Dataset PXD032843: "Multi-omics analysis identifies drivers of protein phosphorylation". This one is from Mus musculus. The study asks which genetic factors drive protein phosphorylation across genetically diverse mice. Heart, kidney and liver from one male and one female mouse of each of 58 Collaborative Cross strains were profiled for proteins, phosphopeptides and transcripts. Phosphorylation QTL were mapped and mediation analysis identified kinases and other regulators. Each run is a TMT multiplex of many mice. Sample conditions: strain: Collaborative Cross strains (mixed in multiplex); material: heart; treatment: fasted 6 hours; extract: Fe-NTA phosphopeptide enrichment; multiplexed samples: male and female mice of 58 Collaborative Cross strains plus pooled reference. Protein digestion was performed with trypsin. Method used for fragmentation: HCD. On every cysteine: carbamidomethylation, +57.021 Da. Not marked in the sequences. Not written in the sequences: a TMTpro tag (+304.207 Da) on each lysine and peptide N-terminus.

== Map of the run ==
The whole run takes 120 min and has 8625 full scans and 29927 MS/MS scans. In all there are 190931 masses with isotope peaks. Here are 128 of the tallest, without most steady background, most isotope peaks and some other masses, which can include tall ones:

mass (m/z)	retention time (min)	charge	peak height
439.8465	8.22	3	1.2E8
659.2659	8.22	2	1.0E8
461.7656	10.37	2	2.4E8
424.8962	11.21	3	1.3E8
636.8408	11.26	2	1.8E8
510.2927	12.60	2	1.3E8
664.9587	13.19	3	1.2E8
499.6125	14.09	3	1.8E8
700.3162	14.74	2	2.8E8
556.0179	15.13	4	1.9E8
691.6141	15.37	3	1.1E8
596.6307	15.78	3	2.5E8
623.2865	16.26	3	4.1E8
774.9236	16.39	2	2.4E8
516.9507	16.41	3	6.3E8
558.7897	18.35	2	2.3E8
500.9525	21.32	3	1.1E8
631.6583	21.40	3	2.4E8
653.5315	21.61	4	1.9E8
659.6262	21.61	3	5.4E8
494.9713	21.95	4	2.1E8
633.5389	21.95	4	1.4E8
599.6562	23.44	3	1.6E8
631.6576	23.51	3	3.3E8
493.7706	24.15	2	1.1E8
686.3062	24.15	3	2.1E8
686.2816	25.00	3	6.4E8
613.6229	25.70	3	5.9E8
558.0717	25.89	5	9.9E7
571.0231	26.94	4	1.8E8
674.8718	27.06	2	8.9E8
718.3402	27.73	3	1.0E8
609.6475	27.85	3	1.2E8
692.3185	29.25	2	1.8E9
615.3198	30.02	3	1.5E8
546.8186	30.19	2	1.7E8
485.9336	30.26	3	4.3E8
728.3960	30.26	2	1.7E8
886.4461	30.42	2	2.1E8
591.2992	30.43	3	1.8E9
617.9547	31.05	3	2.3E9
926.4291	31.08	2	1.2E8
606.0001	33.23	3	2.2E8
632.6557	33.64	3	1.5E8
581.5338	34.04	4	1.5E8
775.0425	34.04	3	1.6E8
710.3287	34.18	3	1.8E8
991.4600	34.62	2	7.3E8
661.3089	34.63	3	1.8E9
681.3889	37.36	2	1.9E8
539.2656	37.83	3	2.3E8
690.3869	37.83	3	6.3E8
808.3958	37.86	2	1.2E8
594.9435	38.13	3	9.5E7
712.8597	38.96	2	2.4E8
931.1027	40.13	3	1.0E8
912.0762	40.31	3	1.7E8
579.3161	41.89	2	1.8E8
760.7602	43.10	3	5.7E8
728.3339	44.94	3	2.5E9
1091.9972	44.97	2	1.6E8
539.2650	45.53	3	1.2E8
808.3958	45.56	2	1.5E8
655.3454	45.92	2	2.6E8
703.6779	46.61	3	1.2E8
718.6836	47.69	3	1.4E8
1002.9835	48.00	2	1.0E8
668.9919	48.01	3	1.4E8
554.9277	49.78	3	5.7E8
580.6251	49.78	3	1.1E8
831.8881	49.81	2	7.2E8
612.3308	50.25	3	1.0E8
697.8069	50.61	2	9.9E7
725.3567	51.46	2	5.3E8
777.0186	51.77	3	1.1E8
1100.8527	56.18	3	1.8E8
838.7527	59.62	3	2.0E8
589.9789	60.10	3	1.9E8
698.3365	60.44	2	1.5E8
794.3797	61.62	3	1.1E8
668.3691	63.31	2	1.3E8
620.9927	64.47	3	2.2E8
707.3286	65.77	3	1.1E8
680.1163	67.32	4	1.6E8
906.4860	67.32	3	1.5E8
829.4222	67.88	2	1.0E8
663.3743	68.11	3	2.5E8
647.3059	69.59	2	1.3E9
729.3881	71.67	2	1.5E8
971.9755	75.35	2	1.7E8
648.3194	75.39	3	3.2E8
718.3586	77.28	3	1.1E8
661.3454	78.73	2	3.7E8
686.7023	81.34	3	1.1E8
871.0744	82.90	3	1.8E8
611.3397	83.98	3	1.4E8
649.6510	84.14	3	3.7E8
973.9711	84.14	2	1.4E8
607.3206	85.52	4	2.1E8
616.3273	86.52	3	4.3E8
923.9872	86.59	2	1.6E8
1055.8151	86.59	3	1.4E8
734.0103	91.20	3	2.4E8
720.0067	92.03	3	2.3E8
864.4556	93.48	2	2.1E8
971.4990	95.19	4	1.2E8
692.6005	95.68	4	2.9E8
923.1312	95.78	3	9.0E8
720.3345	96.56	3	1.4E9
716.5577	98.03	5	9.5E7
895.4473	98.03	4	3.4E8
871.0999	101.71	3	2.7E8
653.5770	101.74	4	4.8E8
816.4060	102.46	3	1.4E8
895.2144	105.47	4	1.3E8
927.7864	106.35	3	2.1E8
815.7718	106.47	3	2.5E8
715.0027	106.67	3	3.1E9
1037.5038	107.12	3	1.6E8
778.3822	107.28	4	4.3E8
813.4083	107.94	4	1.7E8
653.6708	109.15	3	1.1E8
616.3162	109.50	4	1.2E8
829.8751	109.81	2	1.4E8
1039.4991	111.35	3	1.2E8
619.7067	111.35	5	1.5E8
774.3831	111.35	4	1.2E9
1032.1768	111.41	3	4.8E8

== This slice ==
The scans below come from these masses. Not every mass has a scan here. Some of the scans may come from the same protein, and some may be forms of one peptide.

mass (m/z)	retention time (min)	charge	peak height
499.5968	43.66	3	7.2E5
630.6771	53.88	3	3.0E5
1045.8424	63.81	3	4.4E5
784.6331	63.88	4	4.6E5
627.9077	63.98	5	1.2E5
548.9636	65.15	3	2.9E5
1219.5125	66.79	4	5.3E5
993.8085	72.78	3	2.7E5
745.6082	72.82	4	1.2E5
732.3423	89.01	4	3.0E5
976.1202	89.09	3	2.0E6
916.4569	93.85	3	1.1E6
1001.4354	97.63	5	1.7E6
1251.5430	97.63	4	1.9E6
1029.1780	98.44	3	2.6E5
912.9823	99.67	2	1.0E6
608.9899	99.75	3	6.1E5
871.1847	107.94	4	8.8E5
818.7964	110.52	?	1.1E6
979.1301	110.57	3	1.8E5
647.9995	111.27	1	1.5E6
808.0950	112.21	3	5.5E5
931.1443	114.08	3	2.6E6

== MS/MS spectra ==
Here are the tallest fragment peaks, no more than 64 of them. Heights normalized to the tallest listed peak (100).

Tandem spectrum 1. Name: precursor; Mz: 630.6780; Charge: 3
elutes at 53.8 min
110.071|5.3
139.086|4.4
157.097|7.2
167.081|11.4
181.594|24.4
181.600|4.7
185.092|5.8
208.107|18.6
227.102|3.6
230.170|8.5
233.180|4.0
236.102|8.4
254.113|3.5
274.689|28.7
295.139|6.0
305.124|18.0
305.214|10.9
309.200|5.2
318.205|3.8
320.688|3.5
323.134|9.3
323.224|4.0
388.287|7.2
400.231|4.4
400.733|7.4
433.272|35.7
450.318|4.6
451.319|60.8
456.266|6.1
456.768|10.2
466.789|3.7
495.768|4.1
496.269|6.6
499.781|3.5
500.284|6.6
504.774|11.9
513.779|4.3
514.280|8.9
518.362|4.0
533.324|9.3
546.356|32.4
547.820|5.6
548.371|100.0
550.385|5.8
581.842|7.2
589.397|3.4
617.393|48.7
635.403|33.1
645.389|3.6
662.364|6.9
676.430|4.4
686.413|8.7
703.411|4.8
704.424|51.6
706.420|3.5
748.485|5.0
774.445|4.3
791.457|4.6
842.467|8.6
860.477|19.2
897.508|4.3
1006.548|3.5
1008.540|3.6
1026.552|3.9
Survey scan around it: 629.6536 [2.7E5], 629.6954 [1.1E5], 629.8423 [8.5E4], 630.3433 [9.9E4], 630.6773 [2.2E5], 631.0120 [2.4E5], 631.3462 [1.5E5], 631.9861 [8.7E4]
Peak assignments:
- y1 +K, 451.319
- y2 +P, 548.371
- y2++, 274.689
- y3 +S, 635.403
- y3++, 318.205
- y4 +L, 748.485
- y6++ +PS, 466.789
- b1 +Q, 433.272
- b2 +I, 546.356
- b3 +A, 617.393
- b4 +S, 704.424
- b5 +S, 791.457
- y3-H2O++, 309.200
- b4-H2O, 686.413
- b6-H3PO4, 860.477
- a2, 518.362
- a3, 589.397
- a4, 676.430
- internal-PS-CO, 157.097
- internal-PS-H2O, 167.081
- internal-PS, 185.092
- cleaved tag, 305.214
Proposed sequence: QIASSS(ph)PSLSPK - almost certain, 98%

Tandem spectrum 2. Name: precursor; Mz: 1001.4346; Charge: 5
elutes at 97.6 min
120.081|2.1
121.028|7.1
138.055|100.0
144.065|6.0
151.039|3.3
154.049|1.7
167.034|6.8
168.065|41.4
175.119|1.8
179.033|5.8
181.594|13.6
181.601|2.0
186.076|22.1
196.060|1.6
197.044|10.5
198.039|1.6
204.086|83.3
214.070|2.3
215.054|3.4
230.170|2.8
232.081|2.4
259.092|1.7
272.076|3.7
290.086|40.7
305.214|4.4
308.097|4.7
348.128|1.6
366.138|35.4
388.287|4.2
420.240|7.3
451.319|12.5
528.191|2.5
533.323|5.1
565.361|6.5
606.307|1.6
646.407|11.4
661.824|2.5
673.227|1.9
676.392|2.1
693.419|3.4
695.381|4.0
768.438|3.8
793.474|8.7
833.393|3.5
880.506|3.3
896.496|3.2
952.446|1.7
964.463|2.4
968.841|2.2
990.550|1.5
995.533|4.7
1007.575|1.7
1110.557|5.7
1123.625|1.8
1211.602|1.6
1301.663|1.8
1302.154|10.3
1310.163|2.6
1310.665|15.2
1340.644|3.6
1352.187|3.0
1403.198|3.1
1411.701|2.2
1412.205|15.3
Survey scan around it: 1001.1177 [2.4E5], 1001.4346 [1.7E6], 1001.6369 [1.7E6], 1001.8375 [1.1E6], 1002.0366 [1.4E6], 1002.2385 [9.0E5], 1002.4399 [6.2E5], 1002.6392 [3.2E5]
Peak assignments:
- y1 +K, 451.319
- y2 +N, 565.361
- y3 +Q, 693.419
- y6 +SNL, 1007.575
- b1 +D, 420.240
- b2 +L, 533.323
- b3 +L, 646.407
- b4 +F, 793.474
- b5 +S, 880.506
- b6 +D, 995.533
- b7 +D, 1110.557
- b8 +T, 1211.602
- b9 +E, 1340.644
- y3-NH3, 676.392
- y6-NH3, 990.550
- HexNAc fragment, 138.055
- HexNAc fragment, 144.065
- HexNAc-2H2O, 168.065
- HexNAc-H2O, 186.076
- HexNAc, 204.086
- NeuGc-H2O, 290.086
- NeuGc, 308.097
- HexHexNAc, 366.138
- Hex2HexNAc, 528.191
- Y0++, 1310.665
- Y1++, 1412.205
- immonium F, 120.081
- cleaved tag, 305.214
Proposed sequence: DLLFSDDTECLSNLQNK, glycosylated (about 2383 Da of glycan, composition uncertain) - highly likely, 90%

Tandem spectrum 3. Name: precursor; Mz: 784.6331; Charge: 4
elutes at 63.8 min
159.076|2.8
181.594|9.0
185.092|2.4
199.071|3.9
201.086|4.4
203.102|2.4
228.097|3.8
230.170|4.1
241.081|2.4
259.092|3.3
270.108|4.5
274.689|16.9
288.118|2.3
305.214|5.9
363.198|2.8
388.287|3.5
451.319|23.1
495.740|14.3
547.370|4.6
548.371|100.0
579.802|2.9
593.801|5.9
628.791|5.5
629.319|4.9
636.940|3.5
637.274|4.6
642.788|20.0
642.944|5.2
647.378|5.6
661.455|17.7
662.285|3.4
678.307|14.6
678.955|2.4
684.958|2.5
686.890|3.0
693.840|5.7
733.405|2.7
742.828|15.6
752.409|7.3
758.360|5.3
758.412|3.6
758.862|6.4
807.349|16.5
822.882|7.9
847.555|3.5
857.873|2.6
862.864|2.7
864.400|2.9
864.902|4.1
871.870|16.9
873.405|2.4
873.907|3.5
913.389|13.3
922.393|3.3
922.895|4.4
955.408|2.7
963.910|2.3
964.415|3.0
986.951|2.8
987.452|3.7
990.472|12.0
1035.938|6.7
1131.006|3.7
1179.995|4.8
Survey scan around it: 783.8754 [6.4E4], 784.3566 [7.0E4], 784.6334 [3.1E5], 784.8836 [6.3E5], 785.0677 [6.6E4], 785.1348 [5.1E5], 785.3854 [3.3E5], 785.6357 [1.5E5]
Peak assignments:
- y1 +K, 451.319
- y2 +P, 548.371
- y2++, 274.689
- y3 +L, 661.455
- y5 +SV, 847.555
- b3 +RAD, 647.378
- b8++, 642.788
- b9++ +A, 678.307
- b10++ +E, 742.828
- b11++ +E, 807.349
- b12++ +E, 871.870
- b13++ +T, 922.393
- b6-H3PO4, 990.472
- b6-H3PO4++, 495.740
- b8-H3PO4++, 593.801
- b9-H3PO4++, 629.319
- b10-H3PO4++, 693.840
- b11-H3PO4++, 758.360
- b12-H3PO4++, 822.882
- b12-H2O++, 862.864
- b13-H3PO4++, 873.405
- b13-H2O++, 913.389
- b14-H2O++, 963.910
- b16-H2O++, 1035.938
- b19-NH3++, 1179.995
- internal-TG, 159.076
- internal-TT-H2O, 185.092
- internal-AE, 201.086
- internal-TT, 203.102
- internal-EE-H2O, 241.081
- internal-EE, 259.092
- internal-SAE-H2O, 270.108
- internal-SAE, 288.118
- cleaved tag, 305.214
- b11-H3PO4++ M+1, 758.862
- b13-H3PO4++ M+1, 873.907
- b13++ M+1, 922.895
- b14-H2O++ M+1, 964.415
Proposed sequence: RADNCS(ph)PVAEEETTGSAESVLPK - almost certain, 99%

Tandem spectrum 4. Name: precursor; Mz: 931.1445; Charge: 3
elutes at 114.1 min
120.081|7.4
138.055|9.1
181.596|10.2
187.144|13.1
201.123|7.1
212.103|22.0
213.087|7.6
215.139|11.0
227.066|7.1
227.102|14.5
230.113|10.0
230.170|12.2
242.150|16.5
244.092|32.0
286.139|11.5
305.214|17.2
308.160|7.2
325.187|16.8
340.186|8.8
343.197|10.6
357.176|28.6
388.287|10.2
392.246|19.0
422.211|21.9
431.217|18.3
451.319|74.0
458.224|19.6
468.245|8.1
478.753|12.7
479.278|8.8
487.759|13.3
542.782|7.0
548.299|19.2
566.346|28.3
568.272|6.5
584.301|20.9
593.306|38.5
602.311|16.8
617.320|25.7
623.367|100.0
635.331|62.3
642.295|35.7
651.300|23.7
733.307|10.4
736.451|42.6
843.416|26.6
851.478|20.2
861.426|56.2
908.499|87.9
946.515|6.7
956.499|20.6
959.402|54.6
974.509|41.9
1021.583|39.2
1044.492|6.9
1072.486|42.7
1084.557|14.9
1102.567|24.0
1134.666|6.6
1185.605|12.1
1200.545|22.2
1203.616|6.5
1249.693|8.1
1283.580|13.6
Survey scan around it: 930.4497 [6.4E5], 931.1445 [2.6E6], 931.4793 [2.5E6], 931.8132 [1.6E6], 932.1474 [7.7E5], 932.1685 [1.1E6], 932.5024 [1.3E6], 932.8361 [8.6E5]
Peak assignments:
- y1 +K, 451.319
- y2 +D, 566.346
- y3 +G, 623.367
- y4 +L, 736.451
- y5 +D, 851.478
- y6 +G, 908.499
- y7 +L, 1021.583
- y8 +I, 1134.666
- y9 +D, 1249.693
- b1 +S, 392.246
- b2 +S, 479.278
- b4 +SS(ph), 733.307
- b6 +PE, 959.402
- b7 +L, 1072.486
- b8 +Q, 1200.545
- b3-H2O, 548.299
- b4-H3PO4, 635.331
- b6-H3PO4, 861.426
- b7-H3PO4, 974.509
- b8-H3PO4, 1102.567
- b9-H3PO4, 1203.616
- b9-H2O, 1283.580
- a7, 1044.492
- internal-TL-CO, 187.144
- internal-QT-H2O, 212.103
- internal-TL, 215.139
- internal-PE, 227.102
- internal-QT, 230.113
- internal-LQ, 242.150
- internal-QD, 244.092
- internal-LGD, 286.139
- internal-LQT-H2O, 325.187
- internal-PEL, 340.186
- internal-LQT, 343.197
- internal-LQD, 357.176
- internal-TLQD, 458.224
- internal-PELQ, 468.245
- cleaved tag, 305.214
Proposed sequence: SSSS(ph)PELQTLQDILGDLGDK - about even, 55%; else SSS(ph)SPELQTLQDILGDLGDK - about even, 40%
These differ only in where the modification sits.

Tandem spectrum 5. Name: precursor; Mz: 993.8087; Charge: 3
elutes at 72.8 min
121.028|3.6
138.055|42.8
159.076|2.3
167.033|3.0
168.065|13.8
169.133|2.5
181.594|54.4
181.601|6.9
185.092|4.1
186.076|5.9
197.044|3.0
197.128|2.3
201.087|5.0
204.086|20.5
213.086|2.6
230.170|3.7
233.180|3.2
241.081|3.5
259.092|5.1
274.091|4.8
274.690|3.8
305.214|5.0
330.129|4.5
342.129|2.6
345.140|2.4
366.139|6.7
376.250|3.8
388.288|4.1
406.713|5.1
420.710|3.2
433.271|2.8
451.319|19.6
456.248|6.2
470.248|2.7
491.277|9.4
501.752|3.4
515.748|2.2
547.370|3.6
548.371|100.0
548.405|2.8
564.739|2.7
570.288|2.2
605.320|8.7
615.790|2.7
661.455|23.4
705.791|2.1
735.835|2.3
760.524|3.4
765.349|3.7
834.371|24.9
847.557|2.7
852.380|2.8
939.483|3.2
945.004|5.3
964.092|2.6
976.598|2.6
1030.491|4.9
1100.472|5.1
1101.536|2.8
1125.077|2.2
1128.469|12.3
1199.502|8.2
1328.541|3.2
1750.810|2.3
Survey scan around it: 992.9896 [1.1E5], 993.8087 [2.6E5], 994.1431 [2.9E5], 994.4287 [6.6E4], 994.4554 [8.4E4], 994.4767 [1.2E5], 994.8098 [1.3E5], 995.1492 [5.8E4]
Compared with scan 3, the neutral mass is about 156.10 Da lighter. The peaks in common include that scan's y1, y2, y2++, y3 and y5. Shifted by that mass: that scan's b3 to 491.277 (b2 here).
Peak assignments:
- y1 +K, 451.319
- y2 +P, 548.371
- y2++, 274.690
- y3 +L, 661.455
- y4 +V, 760.524
- y5 +S, 847.557
- y6 +E, 976.598
- b1 +A, 376.250
- b2 +D, 491.277
- b3 +N, 605.320
- b4 +C, 765.349
- b7 +S(ph)PV, 1128.469
- b8 +A, 1199.502
- b9 +E, 1328.541
- b5-H3PO4, 834.371
- b7-H3PO4, 1030.491
- b8-H3PO4, 1101.536
- a7, 1100.472
- internal-TG, 159.076
- internal-PV-CO, 169.133
- internal-PV, 197.128
- internal-AE, 201.087
- internal-EE-H2O, 241.081
- internal-EE, 259.092
- internal-AEE, 330.129
- internal-GSAE, 345.140
- cleaved tag, 305.214
Proposed sequence: ADNCS(ph)PVAEEETTGSAESVLPK - almost certain, 99%

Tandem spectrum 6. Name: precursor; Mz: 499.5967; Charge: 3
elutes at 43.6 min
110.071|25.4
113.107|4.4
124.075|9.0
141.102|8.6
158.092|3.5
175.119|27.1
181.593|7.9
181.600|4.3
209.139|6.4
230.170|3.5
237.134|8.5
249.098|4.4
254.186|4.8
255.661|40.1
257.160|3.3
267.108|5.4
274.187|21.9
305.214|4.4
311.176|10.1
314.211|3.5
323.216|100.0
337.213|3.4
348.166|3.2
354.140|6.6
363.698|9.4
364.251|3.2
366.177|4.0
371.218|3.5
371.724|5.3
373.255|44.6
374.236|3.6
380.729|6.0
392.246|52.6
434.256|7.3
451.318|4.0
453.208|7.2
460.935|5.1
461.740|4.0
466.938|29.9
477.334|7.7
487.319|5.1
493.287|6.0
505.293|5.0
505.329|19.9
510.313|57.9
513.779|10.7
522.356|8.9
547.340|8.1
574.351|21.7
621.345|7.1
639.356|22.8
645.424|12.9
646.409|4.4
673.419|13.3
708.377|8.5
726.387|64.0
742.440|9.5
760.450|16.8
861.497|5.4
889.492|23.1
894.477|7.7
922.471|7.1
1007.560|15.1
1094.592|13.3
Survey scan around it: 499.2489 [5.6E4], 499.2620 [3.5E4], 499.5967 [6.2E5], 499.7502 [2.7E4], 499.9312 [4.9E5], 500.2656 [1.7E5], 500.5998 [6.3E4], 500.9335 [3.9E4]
Peak assignments:
- y1 +R, 175.119
- y2 +V, 274.187
- y3 +V, 373.255
- y4 +H, 510.313
- y4++, 255.661
- y5 +E, 639.356
- y6 +S, 726.387
- y6++, 363.698
- b1 +S, 392.246
- b2 +I, 505.329
- y1-NH3, 158.092
- y2-NH3, 257.160
- y4-NH3, 493.287
- y5-H2O, 621.345
- y5-H2O++, 311.176
- y6-H2O, 708.377
- y8-H3PO4, 894.477
- y9-H3PO4, 1007.560
- b2-H2O, 487.319
- b3-H3PO4, 574.351
- b4-H3PO4, 673.419
- b5-H3PO4, 760.450
- b6-H3PO4, 889.492
- b7-H3PO4++, 513.779
- a1, 364.251
- a2, 477.334
- precursor-H3PO4+++, 466.938
- internal-HV-CO, 209.139
- internal-HV, 237.134
- internal-EH-H2O, 249.098
- internal-EH, 267.108
- internal-EHV-H2O, 348.166
- internal-SEH, 354.140
- internal-EHV, 366.177
- internal-VSEH, 453.208
- immonium H, 110.071
- cleaved tag, 305.214
Proposed sequence: SIS(ph)VSEHVVR - almost certain, 99%

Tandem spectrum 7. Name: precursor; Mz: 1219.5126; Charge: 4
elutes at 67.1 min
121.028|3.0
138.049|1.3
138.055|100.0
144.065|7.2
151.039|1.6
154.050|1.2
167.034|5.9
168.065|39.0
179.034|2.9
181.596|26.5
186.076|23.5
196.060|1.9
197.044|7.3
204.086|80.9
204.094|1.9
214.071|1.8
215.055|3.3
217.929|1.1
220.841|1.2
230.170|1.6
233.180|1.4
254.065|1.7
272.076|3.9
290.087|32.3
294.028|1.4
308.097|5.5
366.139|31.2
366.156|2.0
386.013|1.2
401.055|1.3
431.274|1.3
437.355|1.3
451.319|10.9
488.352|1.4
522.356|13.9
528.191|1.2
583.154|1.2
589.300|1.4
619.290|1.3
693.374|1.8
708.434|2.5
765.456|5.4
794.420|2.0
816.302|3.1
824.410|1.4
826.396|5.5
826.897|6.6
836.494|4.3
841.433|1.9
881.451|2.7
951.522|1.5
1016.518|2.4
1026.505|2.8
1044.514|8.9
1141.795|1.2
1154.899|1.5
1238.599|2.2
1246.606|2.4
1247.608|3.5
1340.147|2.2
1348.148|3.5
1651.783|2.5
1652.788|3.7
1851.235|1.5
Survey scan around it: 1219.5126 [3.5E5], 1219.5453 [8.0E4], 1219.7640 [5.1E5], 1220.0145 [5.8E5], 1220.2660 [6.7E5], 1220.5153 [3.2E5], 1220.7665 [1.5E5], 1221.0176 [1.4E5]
Peak assignments:
- y1 +K, 451.319
- y2 +A, 522.356
- y3 +W, 708.434
- y4 +G, 765.456
- y5 +A, 836.494
- y6 +D, 951.522
- y12, 1651.783
- y12++, 826.396
- b5, 841.433
- b5-NH3, 824.410
- HexNAc fragment, 138.055
- HexNAc fragment, 144.065
- HexNAc-2H2O, 168.065
- HexNAc-H2O, 186.076
- HexNAc, 204.086
- NeuGc-H2O, 290.087
- NeuGc, 308.097
- HexHexNAc, 366.139
- Hex2HexNAc, 528.191
- Y0++, 1246.606
- Y1++, 1348.148
- y12++ M+1, 826.897
- y12 M+1, 1652.788
Proposed sequence: NATSYPPMCSQDAGWAK plus an N-glycan near 2383 Da; its composition is open - highly likely, 90%

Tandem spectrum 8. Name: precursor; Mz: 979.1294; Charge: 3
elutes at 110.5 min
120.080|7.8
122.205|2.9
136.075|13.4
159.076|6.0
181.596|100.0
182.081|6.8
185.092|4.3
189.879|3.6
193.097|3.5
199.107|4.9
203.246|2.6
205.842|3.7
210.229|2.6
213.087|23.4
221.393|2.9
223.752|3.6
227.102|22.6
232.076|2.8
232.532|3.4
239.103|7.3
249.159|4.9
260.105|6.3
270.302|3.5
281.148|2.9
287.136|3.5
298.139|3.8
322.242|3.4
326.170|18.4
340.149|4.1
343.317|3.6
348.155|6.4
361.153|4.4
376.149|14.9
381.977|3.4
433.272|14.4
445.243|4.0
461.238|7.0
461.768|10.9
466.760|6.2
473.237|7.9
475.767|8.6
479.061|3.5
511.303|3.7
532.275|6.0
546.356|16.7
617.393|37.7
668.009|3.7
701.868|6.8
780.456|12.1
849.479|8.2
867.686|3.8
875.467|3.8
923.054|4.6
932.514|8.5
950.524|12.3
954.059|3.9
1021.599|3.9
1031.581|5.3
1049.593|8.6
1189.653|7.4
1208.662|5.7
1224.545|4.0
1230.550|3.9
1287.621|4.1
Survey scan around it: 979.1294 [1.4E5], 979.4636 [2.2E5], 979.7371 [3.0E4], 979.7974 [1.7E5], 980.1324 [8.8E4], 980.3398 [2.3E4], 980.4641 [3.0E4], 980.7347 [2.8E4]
Peak assignments:
- y1 +Y, 182.081
- y2 +G, 239.103
- y3 +T, 340.149
- b1 +Q, 433.272
- b2 +L, 546.356
- b3 +A, 617.393
- b4 +Y, 780.456
- b5-H3PO4, 849.479
- b6-H3PO4, 950.524
- b7-H3PO4, 1049.593
- b9-H2O, 1287.621
- internal-QTG, 287.136
- internal-APE, 298.139
- internal-PEV, 326.170
- internal-MQT, 361.153
- internal-PDY, 376.149
- internal-YIAP, 445.243
- internal-PEVF, 473.237
- immonium F, 120.080
- immonium Y, 136.075
Proposed sequence: QLAYS(ph)TVGTPDYIAPEVFMQTGY - more likely than not, 70%; else QLAYST(ph)VGTPDYIAPEVFMQTGY - less likely, 15%; else another sequence or form - less likely, 15%
These differ only in where the modification sits.

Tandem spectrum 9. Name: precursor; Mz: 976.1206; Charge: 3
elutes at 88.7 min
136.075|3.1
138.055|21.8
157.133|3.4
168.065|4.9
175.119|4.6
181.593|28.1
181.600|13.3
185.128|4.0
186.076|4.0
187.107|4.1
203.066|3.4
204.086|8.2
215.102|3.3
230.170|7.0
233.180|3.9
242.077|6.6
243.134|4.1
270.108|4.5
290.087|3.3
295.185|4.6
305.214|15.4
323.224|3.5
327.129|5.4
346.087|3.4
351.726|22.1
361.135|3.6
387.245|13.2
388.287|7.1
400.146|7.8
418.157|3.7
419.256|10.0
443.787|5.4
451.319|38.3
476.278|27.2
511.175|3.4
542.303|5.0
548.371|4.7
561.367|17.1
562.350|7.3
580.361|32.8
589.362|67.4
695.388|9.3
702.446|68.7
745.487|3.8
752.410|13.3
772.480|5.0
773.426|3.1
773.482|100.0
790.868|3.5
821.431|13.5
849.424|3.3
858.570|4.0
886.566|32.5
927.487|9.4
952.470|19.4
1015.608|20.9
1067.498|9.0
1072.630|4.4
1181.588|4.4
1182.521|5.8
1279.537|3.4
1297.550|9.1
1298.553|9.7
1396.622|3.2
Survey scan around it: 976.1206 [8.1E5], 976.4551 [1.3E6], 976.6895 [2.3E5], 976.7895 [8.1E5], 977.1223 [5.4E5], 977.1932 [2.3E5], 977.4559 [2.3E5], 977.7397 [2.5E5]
Peak assignments:
- y1 +K, 451.319
- y2 +E, 580.361
- y3 +D, 695.388
- y4 +G, 752.410
- b1 +N, 419.256
- b2 +G, 476.278
- b3 +I, 589.362
- b4 +L, 702.446
- b5 +A, 773.482
- b6 +I, 886.566
- b7 +E, 1015.608
- b8 +G, 1072.630
- y2-H2O, 562.350
- y5-H3PO4, 821.431
- y6-H3PO4, 952.470
- y7-H3PO4, 1067.498
- y8-H3PO4, 1182.521
- y9-H3PO4, 1297.550
- y10-H3PO4, 1396.622
- a3, 561.367
- a5, 745.487
- a6, 858.570
- internal-LA-CO, 157.133
- internal-LA, 185.128
- internal-DV-CO, 187.107
- internal-SD, 203.066
- internal-DV, 215.102
- internal-IE, 243.134
- internal-DDD, 346.087
- internal-TGSD, 361.135
- cleaved tag, 305.214
- y9-H3PO4 M+1, 1298.553
Proposed sequence: NGILAIEGTGSDVDDDMS(ph)GDEK - almost certain, 99%

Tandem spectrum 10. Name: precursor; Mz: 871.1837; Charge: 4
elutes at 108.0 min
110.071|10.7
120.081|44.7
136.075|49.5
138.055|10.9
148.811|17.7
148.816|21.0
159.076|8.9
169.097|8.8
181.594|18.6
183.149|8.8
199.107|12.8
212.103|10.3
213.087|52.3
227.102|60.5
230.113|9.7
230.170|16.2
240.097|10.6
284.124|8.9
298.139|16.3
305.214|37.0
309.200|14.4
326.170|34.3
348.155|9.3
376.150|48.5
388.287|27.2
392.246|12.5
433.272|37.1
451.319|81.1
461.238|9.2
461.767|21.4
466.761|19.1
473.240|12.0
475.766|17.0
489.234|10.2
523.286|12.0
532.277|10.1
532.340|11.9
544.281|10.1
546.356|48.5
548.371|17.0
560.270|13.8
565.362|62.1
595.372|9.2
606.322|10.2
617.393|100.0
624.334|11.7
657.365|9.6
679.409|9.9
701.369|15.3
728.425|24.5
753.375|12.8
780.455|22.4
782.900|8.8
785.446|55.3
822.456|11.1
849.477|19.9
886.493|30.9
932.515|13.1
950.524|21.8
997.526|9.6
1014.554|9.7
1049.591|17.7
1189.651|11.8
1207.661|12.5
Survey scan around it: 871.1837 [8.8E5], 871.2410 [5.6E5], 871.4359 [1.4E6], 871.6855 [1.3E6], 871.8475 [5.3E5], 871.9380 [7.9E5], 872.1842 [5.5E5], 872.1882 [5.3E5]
Peak assignments:
- y1 +K, 451.319
- y2 +N, 565.362
- y3 +Y, 728.425
- y4 +G, 785.446
- y5 +T, 886.493
- y6 +Q, 1014.554
- b1 +Q, 433.272
- b2 +L, 546.356
- b3 +A, 617.393
- b4 +Y, 780.455
- y6-NH3, 997.526
- b5-H3PO4, 849.477
- b6-H3PO4, 950.524
- b7-H3PO4, 1049.591
- b9-H3PO4, 1207.661
- internal-GT, 159.076
- internal-AP, 169.097
- internal-TP, 199.107
- internal-QT-H2O, 212.103
- internal-PD, 213.087
- internal-PE, 227.102
- internal-QT, 230.113
- internal-APE, 298.139
- internal-PEV, 326.170
- internal-PDY, 376.150
- internal-PEVF, 473.240
- internal-PDYI, 489.234
- internal-PDYIA, 560.270
- immonium F, 120.081
- immonium Y, 136.075
- cleaved tag, 305.214
Proposed sequence: QLAYS(ph)TVGTPDYIAPEVFMQTGYNK - highly likely, 90%; else QLAYST(ph)VGTPDYIAPEVFMQTGYNK - less likely, 5%
These differ only in where the modification sits.

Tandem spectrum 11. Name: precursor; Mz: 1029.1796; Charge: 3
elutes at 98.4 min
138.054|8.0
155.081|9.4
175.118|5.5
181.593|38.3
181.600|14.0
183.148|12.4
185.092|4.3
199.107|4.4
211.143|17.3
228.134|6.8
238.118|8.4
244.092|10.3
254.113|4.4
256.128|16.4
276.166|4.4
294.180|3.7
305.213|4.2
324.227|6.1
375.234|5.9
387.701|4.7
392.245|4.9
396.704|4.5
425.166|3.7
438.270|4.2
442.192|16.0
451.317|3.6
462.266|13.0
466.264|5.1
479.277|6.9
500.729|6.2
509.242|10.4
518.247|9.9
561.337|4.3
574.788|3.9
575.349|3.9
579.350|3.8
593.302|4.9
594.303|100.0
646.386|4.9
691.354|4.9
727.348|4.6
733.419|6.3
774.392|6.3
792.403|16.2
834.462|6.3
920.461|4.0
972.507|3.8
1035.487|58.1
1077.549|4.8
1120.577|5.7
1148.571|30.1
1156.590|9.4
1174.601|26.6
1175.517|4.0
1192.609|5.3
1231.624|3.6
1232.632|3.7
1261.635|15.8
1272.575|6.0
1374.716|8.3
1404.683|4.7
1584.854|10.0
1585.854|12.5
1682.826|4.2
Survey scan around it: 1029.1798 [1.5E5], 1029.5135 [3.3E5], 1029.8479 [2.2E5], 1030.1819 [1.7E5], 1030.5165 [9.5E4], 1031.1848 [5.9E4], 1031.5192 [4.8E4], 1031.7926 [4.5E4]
Peak assignments:
- y1 +R, 175.118
- y2 +T, 276.166
- y3 +V, 375.234
- y4 +S, 462.266
- y5 +L, 575.349
- y6 +A, 646.386
- y7 +S, 733.419
- y8 +T, 834.462
- y11 +SSS(ph), 1175.517
- y12 +P, 1272.575
- y16, 1682.826
- b1 +S, 392.245
- b2 +S, 479.277
- b3 +D, 594.303
- b4 +P, 691.354
- b5 +T, 792.403
- b6 +Q, 920.461
- b7 +D, 1035.487
- b8 +L, 1148.571
- y11-H3PO4, 1077.549
- y12-H3PO4, 1174.601
- y13-H3PO4, 1261.635
- y14-H3PO4, 1374.716
- y16-H3PO4, 1584.854
- b5-H2O, 774.392
- a8, 1120.577
- internal-PG, 155.081
- internal-LP-CO, 183.148
- internal-SP, 185.092
- internal-PT, 199.107
- internal-LP, 211.143
- internal-PGT-H2O, 238.118
- internal-QD, 244.092
- internal-PGT, 256.128
- internal-PLL, 324.227
- internal-DPTQ, 442.192
- internal-PGTPL, 466.264
- internal-PGTPLL, 579.350
- cleaved tag, 305.213
- y16-H3PO4 M+1, 1585.854
Proposed sequence: SSDPTQDLPGTPLLSPSSS(ph)TSALSVTR - about even, 45%; else SSDPTQDLPGTPLLSPSS(ph)STSALSVTR - less likely, 30%; else SSDPTQDLPGTPLLSPS(ph)SSTSALSVTR - less likely, 25%
These differ only in where the modification sits.

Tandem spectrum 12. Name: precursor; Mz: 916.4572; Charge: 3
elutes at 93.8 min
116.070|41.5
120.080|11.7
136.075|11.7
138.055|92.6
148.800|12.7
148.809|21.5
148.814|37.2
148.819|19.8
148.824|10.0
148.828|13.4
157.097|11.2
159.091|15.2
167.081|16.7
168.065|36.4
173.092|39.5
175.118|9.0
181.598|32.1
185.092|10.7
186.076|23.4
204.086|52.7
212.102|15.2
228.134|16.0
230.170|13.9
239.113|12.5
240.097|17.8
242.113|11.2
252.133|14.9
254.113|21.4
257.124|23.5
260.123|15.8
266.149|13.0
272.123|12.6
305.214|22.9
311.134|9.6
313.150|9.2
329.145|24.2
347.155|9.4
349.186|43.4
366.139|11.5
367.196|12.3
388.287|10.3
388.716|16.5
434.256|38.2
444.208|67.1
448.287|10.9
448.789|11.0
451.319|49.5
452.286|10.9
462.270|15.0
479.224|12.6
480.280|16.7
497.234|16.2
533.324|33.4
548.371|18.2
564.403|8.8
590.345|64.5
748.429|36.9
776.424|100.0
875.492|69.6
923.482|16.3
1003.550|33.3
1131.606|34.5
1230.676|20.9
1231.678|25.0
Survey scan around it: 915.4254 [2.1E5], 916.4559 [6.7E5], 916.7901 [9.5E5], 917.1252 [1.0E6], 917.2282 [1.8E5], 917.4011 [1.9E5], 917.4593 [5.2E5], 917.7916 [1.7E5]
Peak assignments:
- y1 +P, 116.070
- y2 +G, 173.092
- y3 +S, 260.123
- y4 +S, 347.155
- y5 +P, 444.208
- y10, 923.482
- b1 +E, 434.256
- b2 +V, 533.324
- b3 +G, 590.345
- b4 +W, 776.424
- b5 +V, 875.492
- b6 +Q, 1003.550
- b7 +Q, 1131.606
- b8 +V, 1230.676
- y3-H2O, 242.113
- y4-H2O, 329.145
- a4, 748.429
- internal-VG, 157.097
- internal-PS-H2O, 167.081
- internal-PS, 185.092
- internal-PN, 212.102
- internal-VQ, 228.134
- internal-PSS-H2O, 254.113
- internal-QQ, 257.124
- internal-PPA, 266.149
- internal-PSS, 272.123
- internal-PNT, 313.150
- internal-PPAT, 367.196
- internal-PPATL, 480.280
- immonium W, 159.091
- cleaved tag, 305.214
- b8 M+1, 1231.678
Proposed sequence: EVGWVQQVPNTTT(ph)PPATLPSSGP - about even, 60%; else EVGWVQQVPNT(ph)TTPPATLPSSGP - less likely, 20%; else EVGWVQQVPNTT(ph)TPPATLPSSGP - less likely, 15%
These differ only in where the modification sits.

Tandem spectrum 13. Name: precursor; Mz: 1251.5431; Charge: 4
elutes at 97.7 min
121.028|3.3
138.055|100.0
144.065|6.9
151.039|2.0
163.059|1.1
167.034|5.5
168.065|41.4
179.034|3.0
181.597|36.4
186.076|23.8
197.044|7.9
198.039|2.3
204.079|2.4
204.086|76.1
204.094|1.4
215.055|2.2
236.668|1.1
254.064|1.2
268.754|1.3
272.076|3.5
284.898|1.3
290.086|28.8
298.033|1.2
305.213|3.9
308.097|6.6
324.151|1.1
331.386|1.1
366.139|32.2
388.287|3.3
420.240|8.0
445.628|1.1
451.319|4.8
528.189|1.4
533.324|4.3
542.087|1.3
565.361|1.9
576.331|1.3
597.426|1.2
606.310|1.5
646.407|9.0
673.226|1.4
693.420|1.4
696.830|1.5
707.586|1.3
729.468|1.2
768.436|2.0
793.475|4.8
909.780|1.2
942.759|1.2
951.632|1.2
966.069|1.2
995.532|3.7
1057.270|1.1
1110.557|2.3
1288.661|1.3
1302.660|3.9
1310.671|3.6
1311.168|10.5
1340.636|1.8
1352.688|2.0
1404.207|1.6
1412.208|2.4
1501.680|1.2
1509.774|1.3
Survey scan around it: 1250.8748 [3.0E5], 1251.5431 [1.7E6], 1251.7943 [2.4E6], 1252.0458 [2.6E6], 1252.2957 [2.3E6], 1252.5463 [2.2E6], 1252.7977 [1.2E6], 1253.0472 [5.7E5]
Peak assignments:
- y1 +K, 451.319
- y2 +N, 565.361
- y3 +Q, 693.420
- b1 +D, 420.240
- b2 +L, 533.324
- b3 +L, 646.407
- b4 +F, 793.475
- b6 +SD, 995.532
- b7 +D, 1110.557
- HexNAc fragment, 138.055
- HexNAc fragment, 144.065
- HexNAc-2H2O, 168.065
- HexNAc-H2O, 186.076
- HexNAc, 204.086
- NeuGc-H2O, 290.086
- NeuGc, 308.097
- HexHexNAc, 366.139
- Hex2HexNAc, 528.189
- Y0++, 1310.671
- Y1++, 1412.208
- cleaved tag, 305.213
- Y0++ M+1, 1311.168
Proposed sequence: DLLFSDDTECLSNLQNK plus an N-glycan near 2383 Da; its composition is open - highly likely, 90%

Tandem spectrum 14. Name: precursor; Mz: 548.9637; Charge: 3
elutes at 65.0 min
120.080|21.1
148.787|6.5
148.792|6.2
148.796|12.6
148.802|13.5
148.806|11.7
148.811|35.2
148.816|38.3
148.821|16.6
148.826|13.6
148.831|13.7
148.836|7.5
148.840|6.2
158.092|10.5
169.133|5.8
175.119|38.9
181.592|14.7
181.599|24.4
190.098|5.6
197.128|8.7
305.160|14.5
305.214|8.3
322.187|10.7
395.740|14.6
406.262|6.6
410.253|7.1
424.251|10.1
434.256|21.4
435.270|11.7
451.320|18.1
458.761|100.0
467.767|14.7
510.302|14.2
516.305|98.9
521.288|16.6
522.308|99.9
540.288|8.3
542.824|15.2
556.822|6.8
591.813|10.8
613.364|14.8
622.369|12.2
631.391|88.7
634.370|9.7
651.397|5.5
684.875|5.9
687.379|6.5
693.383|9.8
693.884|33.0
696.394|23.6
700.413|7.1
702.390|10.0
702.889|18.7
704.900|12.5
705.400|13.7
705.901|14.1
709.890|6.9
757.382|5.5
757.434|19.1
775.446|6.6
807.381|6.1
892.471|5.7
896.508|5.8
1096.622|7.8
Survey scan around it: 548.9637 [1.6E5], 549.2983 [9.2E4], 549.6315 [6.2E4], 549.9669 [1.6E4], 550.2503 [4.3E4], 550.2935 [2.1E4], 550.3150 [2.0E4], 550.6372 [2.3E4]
Peak assignments:
- y1 +R, 175.119
- y2 +F, 322.187
- y3 +L, 435.270
- y5 +PV, 631.391
- b1 +E, 434.256
- b2 +S, 521.288
- b3 +L, 634.370
- b4++ +R, 395.740
- b5++ +G, 424.251
- y1-NH3, 158.092
- y2-NH3, 305.160
- y6-H3PO4, 700.413
- y7-H3PO4, 757.434
- b6-H3PO4++, 458.761
- b8-H3PO4++, 556.822
- b9-H3PO4++, 613.364
- a1, 406.262
- precursor-H3PO4+++, 516.305
- internal-PV-CO, 169.133
- internal-PV, 197.128
- immonium F, 120.080
- cleaved tag, 305.214
Proposed sequence: ESLRGS(ph)PVLFR - almost certain, 99%

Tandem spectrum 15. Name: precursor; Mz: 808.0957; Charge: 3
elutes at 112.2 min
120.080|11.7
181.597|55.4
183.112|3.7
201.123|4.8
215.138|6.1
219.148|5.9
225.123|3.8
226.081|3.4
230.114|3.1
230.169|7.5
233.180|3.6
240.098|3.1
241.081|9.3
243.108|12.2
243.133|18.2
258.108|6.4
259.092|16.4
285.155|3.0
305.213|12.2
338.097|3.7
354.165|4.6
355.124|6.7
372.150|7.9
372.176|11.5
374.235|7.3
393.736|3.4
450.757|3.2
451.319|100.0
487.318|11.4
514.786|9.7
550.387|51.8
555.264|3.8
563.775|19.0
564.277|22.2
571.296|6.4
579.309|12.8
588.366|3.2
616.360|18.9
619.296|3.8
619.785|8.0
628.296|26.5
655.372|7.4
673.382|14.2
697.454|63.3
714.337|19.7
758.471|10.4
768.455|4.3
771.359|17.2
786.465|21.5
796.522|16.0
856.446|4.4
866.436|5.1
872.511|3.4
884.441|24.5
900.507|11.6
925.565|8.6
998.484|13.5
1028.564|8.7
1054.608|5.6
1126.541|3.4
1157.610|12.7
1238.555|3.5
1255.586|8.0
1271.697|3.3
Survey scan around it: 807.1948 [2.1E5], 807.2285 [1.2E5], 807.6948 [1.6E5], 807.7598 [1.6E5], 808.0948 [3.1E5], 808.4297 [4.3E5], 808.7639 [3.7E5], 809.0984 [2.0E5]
Peak assignments:
- y1 +K, 451.319
- y2 +V, 550.387
- y3 +F, 697.454
- y4 +V, 796.522
- y5 +E, 925.565
- y6 +E, 1054.608
- b3 +S(ph)LE, 714.337
- b4 +G, 771.359
- b5 +L, 884.441
- b6 +N, 998.484
- b7 +Q, 1126.541
- b8 +E, 1255.586
- b2-H3PO4, 487.318
- b3-H3PO4, 616.360
- b4-H3PO4, 673.382
- b5-H3PO4, 786.465
- b5-H2O, 866.436
- b6-H3PO4, 900.507
- b7-H3PO4, 1028.564
- b8-H3PO4, 1157.610
- b8-NH3, 1238.555
- a5, 856.446
- internal-LE-CO, 215.138
- internal-LE-H2O, 225.123
- internal-QE-CO, 230.114
- internal-QE-H2O, 240.098
- internal-EE-H2O, 241.081
- internal-NQ, 243.108
- internal-LE, 243.133
- internal-QE, 258.108
- internal-EE, 259.092
- internal-GLN, 285.155
- internal-ELE-H2O, 354.165
- internal-NQE, 372.150
- internal-ELE, 372.176
- immonium F, 120.080
- cleaved tag, 305.213
Proposed sequence: S(ph)LEGLNQELEEVFVK - almost certain, 99%

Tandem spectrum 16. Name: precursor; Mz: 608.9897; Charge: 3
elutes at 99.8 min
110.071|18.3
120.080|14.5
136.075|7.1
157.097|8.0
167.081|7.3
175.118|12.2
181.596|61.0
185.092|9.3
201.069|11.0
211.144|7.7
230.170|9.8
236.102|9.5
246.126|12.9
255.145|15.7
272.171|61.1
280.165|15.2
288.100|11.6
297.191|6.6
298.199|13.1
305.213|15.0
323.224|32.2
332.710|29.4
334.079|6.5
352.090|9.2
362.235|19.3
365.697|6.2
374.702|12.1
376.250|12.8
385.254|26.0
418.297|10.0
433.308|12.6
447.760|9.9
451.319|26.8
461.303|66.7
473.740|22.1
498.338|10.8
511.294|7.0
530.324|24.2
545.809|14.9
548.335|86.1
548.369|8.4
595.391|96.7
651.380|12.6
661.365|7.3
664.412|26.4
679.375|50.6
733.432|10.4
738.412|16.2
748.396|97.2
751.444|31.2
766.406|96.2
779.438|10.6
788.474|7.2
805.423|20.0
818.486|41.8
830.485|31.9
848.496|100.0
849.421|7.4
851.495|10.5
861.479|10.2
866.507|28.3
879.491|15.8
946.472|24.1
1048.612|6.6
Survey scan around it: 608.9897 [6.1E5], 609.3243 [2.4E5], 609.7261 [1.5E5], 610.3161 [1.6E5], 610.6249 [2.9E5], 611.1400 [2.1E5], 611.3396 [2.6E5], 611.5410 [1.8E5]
Peak assignments:
- y1 +R, 175.118
- y2 +P, 272.171
- y3 +L, 385.254
- y4 +L, 498.338
- y5 +P, 595.391
- y5++, 298.199
- y7 +SS(ph), 849.421
- y8 +P, 946.472
- y8++, 473.740
- b1 +G, 362.235
- b2 +V, 461.303
- b3 +S, 548.335
- b4 +M, 679.375
- b5 +S, 766.406
- b6 +L, 879.491
- y2-NH3, 255.145
- y6-H3PO4, 664.412
- y6-H3PO4++, 332.710
- y7-H3PO4, 751.444
- y8-H3PO4, 848.496
- y10-H3PO4, 1048.612
- b3-H2O, 530.324
- b4-H2O, 661.365
- b5-H2O, 748.396
- b6-H2O, 861.479
- a2, 433.308
- a4, 651.380
- a5, 738.412
- a6, 851.495
- internal-PS-CO, 157.097
- internal-PS-H2O, 167.081
- internal-PS, 185.092
- internal-LP, 211.144
- internal-PSS(ph)-H2O, 334.079
- internal-PSS(ph), 352.090
- cleaved tag, 305.213
Proposed sequence: GVSMSLPSS(ph)PLLPR - almost certain, 98%

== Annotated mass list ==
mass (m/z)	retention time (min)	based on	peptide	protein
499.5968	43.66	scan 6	SIS(ph)VSEHVVR	Tsc2
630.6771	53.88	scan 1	QIASSS(ph)PSLSPK	Tanc1
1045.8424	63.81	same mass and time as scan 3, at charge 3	RADNCS(ph)PVAEEETTGSAESVLPK	Tanc1
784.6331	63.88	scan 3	RADNCS(ph)PVAEEETTGSAESVLPK	Tanc1
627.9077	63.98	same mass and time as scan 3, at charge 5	RADNCS(ph)PVAEEETTGSAESVLPK	Tanc1
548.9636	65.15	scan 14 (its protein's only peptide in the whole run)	ESLRGS(ph)PVLFR	Pde4c (rests on one peptide)
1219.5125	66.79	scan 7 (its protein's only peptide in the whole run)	NATSYPPMCSQDAGWAK with an N-glycan of about 2383 Da, composition not settled	Ces1c (rests on one peptide)
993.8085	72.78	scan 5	ADNCS(ph)PVAEEETTGSAESVLPK	Tanc1
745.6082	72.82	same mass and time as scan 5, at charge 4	ADNCS(ph)PVAEEETTGSAESVLPK	Tanc1
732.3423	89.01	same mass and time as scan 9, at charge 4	NGILAIEGTGSDVDDDMS(ph)GDEK	Usp9x
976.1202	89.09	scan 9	NGILAIEGTGSDVDDDMS(ph)GDEK	Usp9x
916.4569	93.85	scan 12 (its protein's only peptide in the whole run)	EVGWVQQVPNTTT(ph)PPATLPSSGP (site uncertain)	Cygb (rests on one peptide)
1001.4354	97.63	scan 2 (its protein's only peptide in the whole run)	DLLFSDDTECLSNLQNK carrying about 2383 Da of N-glycan of unsettled composition	Inhca (rests on one peptide)
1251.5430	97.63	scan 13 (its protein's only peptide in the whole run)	DLLFSDDTECLSNLQNK with an N-glycan of about 2383 Da, composition not settled	Inhca (rests on one peptide)
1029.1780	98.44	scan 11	SSDPTQDLPGTPLLSPSSS(ph)TSALSVTR (site uncertain)	Tanc1
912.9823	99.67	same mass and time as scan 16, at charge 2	GVSMSLPSS(ph)PLLPR	Tanc1
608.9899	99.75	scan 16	GVSMSLPSS(ph)PLLPR	Tanc1
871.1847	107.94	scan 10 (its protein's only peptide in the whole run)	QLAYS(ph)TVGTPDYIAPEVFMQTGYNK (site uncertain)	Stk38l (rests on one peptide)
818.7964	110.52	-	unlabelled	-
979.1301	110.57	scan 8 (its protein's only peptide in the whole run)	QLAYS(ph)TVGTPDYIAPEVFMQTGY (site uncertain)	Stk38l (rests on one peptide)
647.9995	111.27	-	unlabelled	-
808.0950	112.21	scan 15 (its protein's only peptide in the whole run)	S(ph)LEGLNQELEEVFVK	Fam117a (rests on one peptide)
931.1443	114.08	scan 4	SSSS(ph)PELQTLQDILGDLGDK (site uncertain)	Tsc2

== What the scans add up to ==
- Scans 1, 3, 5, 11 and 16: 5 peptides of Protein TANC1 (Tanc1, Q0VGY8). These scans cover residues 56-69, 262-284 and 436-474 of its 1856 residues.
- Scans 4 and 6: 2 peptides of Tuberin (Tsc2, Q61037). These scans cover residues 979-988 and 1386-1405 of its 1814 residues.
- Scans 8 and 10: 2 peptides of Serine/threonine-protein kinase 38-like (Stk38l, Q7TSE6). These scans cover residues 278-302 of its 464 residues.